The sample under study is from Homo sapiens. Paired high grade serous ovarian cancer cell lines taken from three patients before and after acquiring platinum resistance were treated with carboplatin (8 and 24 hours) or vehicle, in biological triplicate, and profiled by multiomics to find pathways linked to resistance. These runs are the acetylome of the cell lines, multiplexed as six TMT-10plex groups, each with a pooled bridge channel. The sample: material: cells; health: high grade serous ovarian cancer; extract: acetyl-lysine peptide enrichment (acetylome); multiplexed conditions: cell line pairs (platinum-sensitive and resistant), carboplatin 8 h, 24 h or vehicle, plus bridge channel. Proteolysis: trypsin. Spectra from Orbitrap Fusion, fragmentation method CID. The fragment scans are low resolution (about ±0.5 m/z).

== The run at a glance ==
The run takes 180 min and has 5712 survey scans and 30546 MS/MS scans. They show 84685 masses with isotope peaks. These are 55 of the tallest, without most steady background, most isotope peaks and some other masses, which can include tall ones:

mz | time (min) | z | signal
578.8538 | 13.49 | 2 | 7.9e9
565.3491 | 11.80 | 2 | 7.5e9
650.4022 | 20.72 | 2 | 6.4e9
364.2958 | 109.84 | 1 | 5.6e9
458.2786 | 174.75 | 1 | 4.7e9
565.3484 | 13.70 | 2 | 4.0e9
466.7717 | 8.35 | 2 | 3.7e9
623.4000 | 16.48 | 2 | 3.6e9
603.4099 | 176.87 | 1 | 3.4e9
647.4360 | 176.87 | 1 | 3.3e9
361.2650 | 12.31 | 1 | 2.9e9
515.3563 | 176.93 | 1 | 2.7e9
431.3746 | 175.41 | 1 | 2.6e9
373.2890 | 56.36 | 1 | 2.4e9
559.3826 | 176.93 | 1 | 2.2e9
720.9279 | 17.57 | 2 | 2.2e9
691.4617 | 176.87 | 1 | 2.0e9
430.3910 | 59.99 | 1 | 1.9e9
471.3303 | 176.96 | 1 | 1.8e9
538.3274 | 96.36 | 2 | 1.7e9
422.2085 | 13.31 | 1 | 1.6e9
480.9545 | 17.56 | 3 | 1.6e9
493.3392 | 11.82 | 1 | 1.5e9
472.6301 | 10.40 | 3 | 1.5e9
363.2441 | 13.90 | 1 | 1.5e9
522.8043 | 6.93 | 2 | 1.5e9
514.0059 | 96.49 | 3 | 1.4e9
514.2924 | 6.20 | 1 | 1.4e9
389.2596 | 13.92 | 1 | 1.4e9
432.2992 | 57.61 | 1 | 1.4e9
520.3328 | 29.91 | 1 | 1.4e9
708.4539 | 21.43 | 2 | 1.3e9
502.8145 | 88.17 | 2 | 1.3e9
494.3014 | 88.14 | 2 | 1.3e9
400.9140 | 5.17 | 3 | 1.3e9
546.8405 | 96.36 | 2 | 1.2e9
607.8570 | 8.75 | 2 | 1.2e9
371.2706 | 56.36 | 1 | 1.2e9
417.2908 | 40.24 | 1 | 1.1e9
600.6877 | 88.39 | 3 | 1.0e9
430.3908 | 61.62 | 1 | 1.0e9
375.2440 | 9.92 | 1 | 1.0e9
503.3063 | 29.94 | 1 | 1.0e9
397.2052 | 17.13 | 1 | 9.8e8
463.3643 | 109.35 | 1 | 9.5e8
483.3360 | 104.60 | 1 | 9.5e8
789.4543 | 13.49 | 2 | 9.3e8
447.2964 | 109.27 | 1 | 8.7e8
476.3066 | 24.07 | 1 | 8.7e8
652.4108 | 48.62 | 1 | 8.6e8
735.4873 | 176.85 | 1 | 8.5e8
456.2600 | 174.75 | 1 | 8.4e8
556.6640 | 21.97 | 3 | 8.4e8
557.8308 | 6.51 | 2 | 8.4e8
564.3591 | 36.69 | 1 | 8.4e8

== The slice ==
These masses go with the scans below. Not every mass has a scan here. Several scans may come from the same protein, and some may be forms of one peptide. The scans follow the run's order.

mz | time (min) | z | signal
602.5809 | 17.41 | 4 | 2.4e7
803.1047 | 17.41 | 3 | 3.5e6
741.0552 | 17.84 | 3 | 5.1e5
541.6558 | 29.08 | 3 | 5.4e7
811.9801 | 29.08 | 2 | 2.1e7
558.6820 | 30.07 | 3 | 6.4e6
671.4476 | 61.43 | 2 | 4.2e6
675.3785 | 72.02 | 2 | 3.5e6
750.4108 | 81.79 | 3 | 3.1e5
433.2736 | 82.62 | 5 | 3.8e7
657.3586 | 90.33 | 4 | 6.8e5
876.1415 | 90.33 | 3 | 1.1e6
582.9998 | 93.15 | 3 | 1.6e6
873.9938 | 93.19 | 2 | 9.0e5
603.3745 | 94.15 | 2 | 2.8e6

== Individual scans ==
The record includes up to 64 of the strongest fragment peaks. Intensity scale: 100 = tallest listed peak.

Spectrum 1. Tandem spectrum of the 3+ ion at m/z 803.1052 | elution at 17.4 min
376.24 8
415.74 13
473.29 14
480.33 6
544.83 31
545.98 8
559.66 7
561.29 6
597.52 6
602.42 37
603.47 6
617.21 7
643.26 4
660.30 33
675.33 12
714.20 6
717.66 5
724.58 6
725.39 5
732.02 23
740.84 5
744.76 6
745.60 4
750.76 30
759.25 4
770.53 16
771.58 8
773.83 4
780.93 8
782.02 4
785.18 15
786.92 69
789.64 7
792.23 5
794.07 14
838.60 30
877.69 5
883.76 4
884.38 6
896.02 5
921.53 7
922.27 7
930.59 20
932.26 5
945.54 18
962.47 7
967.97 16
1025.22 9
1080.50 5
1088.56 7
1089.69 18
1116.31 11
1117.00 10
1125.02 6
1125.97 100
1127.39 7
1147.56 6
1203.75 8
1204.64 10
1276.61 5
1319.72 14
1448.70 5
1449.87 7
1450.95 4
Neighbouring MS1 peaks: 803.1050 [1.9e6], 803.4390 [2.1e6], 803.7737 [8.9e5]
Peptide call: (+229.16)-EEEDK(+229.16)DDEEK(+229.16)PK(+229.16)
Certainty: 0.99
Other possibilities: none close
Assignments:
- y1, 376.24
- y3++, 415.74
- y2, 473.29
- y4++, 480.33
- y5++, 544.83
- y6++, 602.42
- b3, 617.21
- b7++ or y7++, 660.30
- b9++, 789.64
- y8++, 838.60
- y9++, 896.02
- b10++, 967.97
- y11++, 1025.22
- y5, 1088.56
- b5, 1089.69
- y6, 1203.75
- b6, 1204.64
- b7, 1319.72
- b8, 1448.70

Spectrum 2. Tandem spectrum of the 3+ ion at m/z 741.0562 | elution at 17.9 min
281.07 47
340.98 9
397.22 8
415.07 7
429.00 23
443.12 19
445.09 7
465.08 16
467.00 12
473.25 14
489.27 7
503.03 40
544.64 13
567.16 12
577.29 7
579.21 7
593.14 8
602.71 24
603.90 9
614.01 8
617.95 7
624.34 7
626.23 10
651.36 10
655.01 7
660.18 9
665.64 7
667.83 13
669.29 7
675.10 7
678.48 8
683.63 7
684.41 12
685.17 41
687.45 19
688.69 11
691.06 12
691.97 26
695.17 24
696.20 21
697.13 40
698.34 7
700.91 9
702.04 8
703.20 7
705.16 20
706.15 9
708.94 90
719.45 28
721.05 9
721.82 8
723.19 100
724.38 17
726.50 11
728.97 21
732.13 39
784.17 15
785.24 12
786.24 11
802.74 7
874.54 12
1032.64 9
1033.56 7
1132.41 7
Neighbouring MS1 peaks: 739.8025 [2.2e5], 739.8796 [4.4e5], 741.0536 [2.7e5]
Peptide call: (+229.16)-EEEDK(+42.01)DDEEK(+229.16)PK(+229.16) as its M+1 isotope
Certainty: 0.40
Other possibilities: none close
Assignments:
- y2, 473.25
- b7++, 567.16
- y6++, 602.71
- y7++, 660.18
- b4, 732.13
- y9++, 802.74
- b10++ or a5, 874.54
- b7, 1132.41

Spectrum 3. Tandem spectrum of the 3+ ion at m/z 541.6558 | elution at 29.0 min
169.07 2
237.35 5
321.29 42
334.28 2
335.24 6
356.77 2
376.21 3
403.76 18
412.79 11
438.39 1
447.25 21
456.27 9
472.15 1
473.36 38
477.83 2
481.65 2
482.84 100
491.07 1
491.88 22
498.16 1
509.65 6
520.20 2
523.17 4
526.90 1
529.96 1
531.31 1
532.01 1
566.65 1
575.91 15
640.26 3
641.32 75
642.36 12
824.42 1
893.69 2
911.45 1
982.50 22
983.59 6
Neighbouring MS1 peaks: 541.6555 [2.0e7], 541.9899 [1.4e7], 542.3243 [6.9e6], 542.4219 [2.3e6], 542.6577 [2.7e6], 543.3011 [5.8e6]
Peptide call: (+229.16)-PEPTK(+42.01)SAPAPK(+229.16)
Certainty: 0.99
Other possibilities: none close
Assignments:
- y2++, 237.35
- y4++, 321.29
- y5++, 356.77
- y1, 376.21
- b5-H2O++, 403.76
- b5++, 412.79
- b6-H2O++, 447.25
- b2 or b6++, 456.27
- y2, 473.36
- b7-H2O++, 482.84
- b7++, 491.88
- b9++, 575.91
- y4, 641.32
- y4 isotope, 642.36
- b5, 824.42
- b6, 911.45
- b7, 982.50
- b7 isotope, 983.59

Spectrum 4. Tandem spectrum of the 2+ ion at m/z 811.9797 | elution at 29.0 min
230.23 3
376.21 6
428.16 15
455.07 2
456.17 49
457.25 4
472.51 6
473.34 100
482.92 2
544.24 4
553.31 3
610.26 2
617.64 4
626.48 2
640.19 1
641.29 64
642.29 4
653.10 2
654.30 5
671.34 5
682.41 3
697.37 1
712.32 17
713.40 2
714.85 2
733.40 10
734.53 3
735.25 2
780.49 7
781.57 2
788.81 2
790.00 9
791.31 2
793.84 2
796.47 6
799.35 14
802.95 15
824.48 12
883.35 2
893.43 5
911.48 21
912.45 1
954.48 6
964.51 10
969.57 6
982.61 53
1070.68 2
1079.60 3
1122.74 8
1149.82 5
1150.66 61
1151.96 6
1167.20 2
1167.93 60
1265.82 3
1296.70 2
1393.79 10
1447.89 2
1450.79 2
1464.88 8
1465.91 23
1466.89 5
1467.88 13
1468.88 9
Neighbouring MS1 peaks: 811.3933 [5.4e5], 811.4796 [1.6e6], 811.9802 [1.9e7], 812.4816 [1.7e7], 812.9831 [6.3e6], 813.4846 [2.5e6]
The same neutral mass as scan 3, in a different charge state and at about the same time. Recurring here: scan 3's b5, b6, b7, y1, y2 and y4.
Peptide call: (+229.16)-PEPTK(+42.01)SAPAPK(+229.16)
Certainty: 0.99
Other possibilities: none close
Assignments:
- y1, 376.21
- a2, 428.16
- b2, 456.17
- b2 isotope, 457.25
- y2, 473.34
- y3, 544.24
- b3, 553.31
- a4, 626.48
- y4, 641.29
- y4 isotope, 642.29
- b4, 654.30
- y5, 712.32
- y5 isotope, 713.40
- a5, 796.47
- y6, 799.35
- parent-H2O++, 802.95
- b5, 824.48
- b6-H2O, 893.43
- b6, 911.48
- b6 isotope, 912.45
- a7, 954.48
- b7-H2O, 964.51
- y7, 969.57
- b7, 982.61
- y8, 1070.68
- b8, 1079.60
- a9, 1122.74
- b9, 1150.66
- y9, 1167.93

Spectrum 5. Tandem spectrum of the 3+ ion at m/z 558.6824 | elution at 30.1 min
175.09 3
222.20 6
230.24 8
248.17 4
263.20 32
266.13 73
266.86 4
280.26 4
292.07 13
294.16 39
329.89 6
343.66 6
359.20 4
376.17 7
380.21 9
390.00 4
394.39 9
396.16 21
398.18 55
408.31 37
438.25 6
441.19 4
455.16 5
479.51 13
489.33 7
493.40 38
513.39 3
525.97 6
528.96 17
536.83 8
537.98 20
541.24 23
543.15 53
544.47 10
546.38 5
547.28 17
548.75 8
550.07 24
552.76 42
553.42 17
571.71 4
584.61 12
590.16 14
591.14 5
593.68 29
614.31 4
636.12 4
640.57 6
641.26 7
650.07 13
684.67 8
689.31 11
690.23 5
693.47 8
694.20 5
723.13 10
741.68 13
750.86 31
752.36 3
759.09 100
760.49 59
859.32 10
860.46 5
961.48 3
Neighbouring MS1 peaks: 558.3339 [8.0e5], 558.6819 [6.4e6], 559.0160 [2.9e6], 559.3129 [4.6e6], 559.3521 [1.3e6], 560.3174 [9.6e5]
Peptide call: (+229.16)-K(+229.16)VEK(+42.01)VTISNR
Certainty: 0.99
Other possibilities: none close
Assignments:
- y1, 175.09
- b1++, 294.16
- y3-NH3, 359.20
- y3, 376.17
- b6+++, 396.16
- b3++, 408.31
- y4, 489.33
- b4++, 493.40
- b5++, 543.15
- y9++, 544.47
- parent-H2O+++, 552.76
- b6-H2O++, 584.61
- y5, 590.16
- y5 isotope, 591.14
- b6++, 593.68
- b7++, 650.07
- y6, 689.31
- y6 isotope, 690.23
- b8++, 693.47
- b9-H2O++, 741.68
- b9++, 750.86
- y7, 859.32
- y7 isotope, 860.46

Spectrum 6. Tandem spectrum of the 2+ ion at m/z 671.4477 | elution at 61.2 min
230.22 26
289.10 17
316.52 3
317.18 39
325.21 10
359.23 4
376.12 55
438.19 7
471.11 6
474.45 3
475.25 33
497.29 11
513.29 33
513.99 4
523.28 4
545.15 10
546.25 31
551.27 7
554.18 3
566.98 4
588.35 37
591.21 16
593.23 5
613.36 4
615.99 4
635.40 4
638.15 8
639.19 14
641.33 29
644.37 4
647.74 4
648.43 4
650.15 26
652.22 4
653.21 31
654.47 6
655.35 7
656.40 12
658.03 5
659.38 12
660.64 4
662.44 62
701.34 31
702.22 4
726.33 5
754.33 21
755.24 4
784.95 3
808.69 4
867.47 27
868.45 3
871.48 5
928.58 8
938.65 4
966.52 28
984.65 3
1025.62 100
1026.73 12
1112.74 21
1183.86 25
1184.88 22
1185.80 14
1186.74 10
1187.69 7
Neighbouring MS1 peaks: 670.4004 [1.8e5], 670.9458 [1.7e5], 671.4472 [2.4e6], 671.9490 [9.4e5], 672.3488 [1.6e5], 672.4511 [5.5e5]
Peptide call: (+229.16)-SPGK(+42.01)LLVK(+229.16)
Certainty: 0.99
Other possibilities: none close
Assignments:
- a1, 289.10
- b1, 317.18
- y1-NH3, 359.23
- y1, 376.12
- b3, 471.11
- y2, 475.25
- y7++, 513.29
- y3, 588.35
- a4, 613.36
- b4, 641.33
- parent-H2O++, 662.44
- y4, 701.34
- y4 isotope, 702.22
- b5, 754.33
- b5 isotope, 755.24
- b6, 867.47
- b6 isotope, 868.45
- y5, 871.48
- y6, 928.58
- b7, 966.52
- y7, 1025.62
- y7 isotope, 1026.73

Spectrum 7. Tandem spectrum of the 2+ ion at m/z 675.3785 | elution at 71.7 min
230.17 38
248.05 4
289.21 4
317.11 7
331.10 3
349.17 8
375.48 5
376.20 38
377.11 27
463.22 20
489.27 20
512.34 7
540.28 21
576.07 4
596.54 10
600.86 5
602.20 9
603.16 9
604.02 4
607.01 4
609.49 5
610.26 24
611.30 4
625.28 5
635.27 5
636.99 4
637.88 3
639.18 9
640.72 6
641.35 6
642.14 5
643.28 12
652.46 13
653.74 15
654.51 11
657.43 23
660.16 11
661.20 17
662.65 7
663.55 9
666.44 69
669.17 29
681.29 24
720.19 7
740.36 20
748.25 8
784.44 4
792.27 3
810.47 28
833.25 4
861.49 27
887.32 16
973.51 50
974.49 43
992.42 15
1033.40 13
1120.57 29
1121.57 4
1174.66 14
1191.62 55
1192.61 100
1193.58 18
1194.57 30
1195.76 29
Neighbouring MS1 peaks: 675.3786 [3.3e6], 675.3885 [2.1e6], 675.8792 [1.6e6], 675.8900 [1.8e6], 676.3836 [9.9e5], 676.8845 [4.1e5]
Peptide call: (+229.16)-FYEAFSK(+229.16)
Certainty: 0.99
Other possibilities: none close
Assignments:
- a1, 349.17
- y1, 376.20
- y2, 463.22
- a2, 512.34
- b2, 540.28
- y3, 610.26
- y3 isotope, 611.30
- a3, 641.35
- parent-H2O++, 666.44
- b3, 669.17
- y4, 681.29
- b4, 740.36
- y5-H2O, 792.27
- y5, 810.47
- b5, 887.32
- y6, 973.51

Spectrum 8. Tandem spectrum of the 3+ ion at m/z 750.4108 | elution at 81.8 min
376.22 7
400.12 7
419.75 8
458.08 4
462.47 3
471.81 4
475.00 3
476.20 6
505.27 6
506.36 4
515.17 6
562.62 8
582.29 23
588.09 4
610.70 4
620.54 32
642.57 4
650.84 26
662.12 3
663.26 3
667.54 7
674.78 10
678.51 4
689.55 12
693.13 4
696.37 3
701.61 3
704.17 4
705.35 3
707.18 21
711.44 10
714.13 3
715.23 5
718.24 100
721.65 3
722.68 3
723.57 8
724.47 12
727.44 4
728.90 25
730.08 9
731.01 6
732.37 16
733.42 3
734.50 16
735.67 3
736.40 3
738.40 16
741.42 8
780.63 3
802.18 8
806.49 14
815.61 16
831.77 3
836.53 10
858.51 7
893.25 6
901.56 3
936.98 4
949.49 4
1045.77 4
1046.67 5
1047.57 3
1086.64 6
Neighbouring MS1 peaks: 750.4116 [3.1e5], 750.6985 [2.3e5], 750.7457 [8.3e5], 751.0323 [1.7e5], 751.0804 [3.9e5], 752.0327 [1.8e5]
Peptide call: (+229.16)-QTVMFTATMPPAVERLAR as its M+1 isotope
Certainty: 0.25
Other possibilities: none close
Assignments:
- b9++ or y11++, 620.54
- b4, 689.55
- y13++, 707.18
- b11++, 718.24
- y14++, 780.63
- b5, 836.53

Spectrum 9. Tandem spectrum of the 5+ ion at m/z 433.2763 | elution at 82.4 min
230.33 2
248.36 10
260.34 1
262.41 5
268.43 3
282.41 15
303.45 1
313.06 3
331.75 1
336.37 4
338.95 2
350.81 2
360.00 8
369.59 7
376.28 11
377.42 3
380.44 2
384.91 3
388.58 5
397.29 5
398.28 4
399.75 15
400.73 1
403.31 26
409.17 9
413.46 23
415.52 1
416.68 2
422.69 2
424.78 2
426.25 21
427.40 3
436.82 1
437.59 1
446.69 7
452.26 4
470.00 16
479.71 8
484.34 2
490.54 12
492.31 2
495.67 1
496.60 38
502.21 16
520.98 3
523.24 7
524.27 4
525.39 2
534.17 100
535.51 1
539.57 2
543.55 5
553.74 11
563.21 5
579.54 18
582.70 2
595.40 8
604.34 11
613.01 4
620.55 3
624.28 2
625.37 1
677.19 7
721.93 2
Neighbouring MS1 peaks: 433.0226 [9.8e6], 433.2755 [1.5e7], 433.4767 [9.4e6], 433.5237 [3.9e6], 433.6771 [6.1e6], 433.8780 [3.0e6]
Peptide call: unassigned

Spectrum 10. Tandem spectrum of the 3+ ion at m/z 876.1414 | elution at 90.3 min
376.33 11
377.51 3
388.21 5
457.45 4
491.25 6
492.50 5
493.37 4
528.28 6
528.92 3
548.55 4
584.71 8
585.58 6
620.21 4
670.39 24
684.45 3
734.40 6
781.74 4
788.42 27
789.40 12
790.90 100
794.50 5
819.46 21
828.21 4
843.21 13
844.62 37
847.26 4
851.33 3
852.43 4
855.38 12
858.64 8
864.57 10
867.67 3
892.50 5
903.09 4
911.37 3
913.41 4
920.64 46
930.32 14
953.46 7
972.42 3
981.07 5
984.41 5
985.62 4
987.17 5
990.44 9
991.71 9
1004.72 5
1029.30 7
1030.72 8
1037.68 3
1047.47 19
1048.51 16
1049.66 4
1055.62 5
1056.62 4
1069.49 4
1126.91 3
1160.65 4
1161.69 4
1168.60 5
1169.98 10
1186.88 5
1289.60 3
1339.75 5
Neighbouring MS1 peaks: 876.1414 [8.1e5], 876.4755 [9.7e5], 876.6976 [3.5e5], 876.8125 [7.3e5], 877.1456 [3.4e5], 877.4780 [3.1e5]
Peptide call: (+229.16)-SAPGAASAAAALK(+42.01)QLGDSPAEDK(+229.16)
Certainty: 0.99
Other possibilities: none close
Assignments:
- y1, 376.33
- y1 isotope, 377.51
- b2, 388.21
- y2, 491.25
- b11++, 528.28
- b12++, 584.71
- b6, 684.45
- y5, 788.42
- y5 isotope, 789.40
- b15++, 790.90
- b16++, 819.46
- b9, 913.41
- b10, 984.41
- y7, 990.44
- y8, 1047.47
- y8 isotope, 1048.51
- b11, 1055.62
- b11 isotope, 1056.62
- y9, 1160.65
- y9 isotope, 1161.69
- b12, 1168.60

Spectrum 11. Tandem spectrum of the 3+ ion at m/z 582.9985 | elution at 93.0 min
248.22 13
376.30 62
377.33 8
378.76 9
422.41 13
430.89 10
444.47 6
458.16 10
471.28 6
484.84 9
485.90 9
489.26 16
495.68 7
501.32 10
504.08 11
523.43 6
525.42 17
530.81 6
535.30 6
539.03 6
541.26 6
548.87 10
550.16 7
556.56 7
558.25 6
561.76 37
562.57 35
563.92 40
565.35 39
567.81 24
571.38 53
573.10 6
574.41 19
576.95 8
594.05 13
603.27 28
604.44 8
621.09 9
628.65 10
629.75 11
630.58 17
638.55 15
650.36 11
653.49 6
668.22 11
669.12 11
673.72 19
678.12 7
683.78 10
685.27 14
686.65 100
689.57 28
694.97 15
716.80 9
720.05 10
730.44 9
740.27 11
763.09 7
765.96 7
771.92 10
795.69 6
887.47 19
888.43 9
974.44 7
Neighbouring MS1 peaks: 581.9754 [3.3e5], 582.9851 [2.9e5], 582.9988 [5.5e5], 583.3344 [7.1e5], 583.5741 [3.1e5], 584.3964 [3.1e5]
Relative to scan 7, this peptide measures about 397.23 Da heavier. Shared peaks include that scan's b4, b5 and y1.
Peptide call: (+229.16)-FYEAFSK(+42.01)NLK(+229.16)
Certainty: 0.99
Other possibilities: none close
Assignments:
- y1, 376.30
- y1 isotope, 377.33
- y5++, 430.89
- b5++, 444.47
- y2-H2O, 471.28
- y2, 489.26
- y6++, 504.08
- y7-H2O++, 530.81
- b7-H2O++, 563.92
- y3, 603.27
- b8++, 629.75
- b9++, 686.65
- b4, 740.27
- b5, 887.47
- b5 isotope, 888.43
- b6, 974.44

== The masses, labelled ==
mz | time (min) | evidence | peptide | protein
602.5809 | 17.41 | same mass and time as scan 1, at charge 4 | (+229.16)-EEEDK(+229.16)DDEEK(+229.16)PK(+229.16) | HSP90AB1 (or a close relative)
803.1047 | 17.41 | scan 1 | (+229.16)-EEEDK(+229.16)DDEEK(+229.16)PK(+229.16) | HSP90AB1 (or a close relative)
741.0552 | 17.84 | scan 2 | (+229.16)-EEEDK(+42.01)DDEEK(+229.16)PK(+229.16) as its M+1 isotope (only a guess) | HSP90AB1 (or a close relative), if the peptide is right
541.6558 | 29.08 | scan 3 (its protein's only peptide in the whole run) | (+229.16)-PEPTK(+42.01)SAPAPK(+229.16) | H2BC5 (rests on one peptide)
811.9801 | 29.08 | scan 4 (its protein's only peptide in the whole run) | (+229.16)-PEPTK(+42.01)SAPAPK(+229.16) | H2BC5 (rests on one peptide)
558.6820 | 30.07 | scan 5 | (+229.16)-K(+229.16)VEK(+42.01)VTISNR | HSP90AB1 (or a close relative)
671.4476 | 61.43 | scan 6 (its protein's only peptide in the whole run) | (+229.16)-SPGK(+42.01)LLVK(+229.16) | MECP2 (rests on one peptide)
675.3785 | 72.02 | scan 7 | (+229.16)-FYEAFSK(+229.16) | HSP90AB1
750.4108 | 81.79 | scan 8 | (+229.16)-QTVMFTATMPPAVERLAR as its M+1 isotope (only a guess) | DDX23, if the peptide is right
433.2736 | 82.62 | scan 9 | not assigned | -
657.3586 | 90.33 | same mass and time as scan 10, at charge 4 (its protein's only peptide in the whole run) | (+229.16)-SAPGAASAAAALK(+42.01)QLGDSPAEDK(+229.16) | ZNF703 (rests on one peptide)
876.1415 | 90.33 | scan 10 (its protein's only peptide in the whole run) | (+229.16)-SAPGAASAAAALK(+42.01)QLGDSPAEDK(+229.16) | ZNF703 (rests on one peptide)
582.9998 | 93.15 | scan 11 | (+229.16)-FYEAFSK(+42.01)NLK(+229.16) | HSP90AB1
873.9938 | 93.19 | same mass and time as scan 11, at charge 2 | (+229.16)-FYEAFSK(+42.01)NLK(+229.16) | HSP90AB1
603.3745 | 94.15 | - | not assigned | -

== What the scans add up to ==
- Scans 1, 5, 7 and 11: 4 peptides of Heat shock protein HSP 90-beta (HSP90AB1, P08238). These scans cover residues 238-249, 429-438 and 574-583 of its 724 residues. 2 of the peptides could also come from a close relative. Scan 2 may belong here too.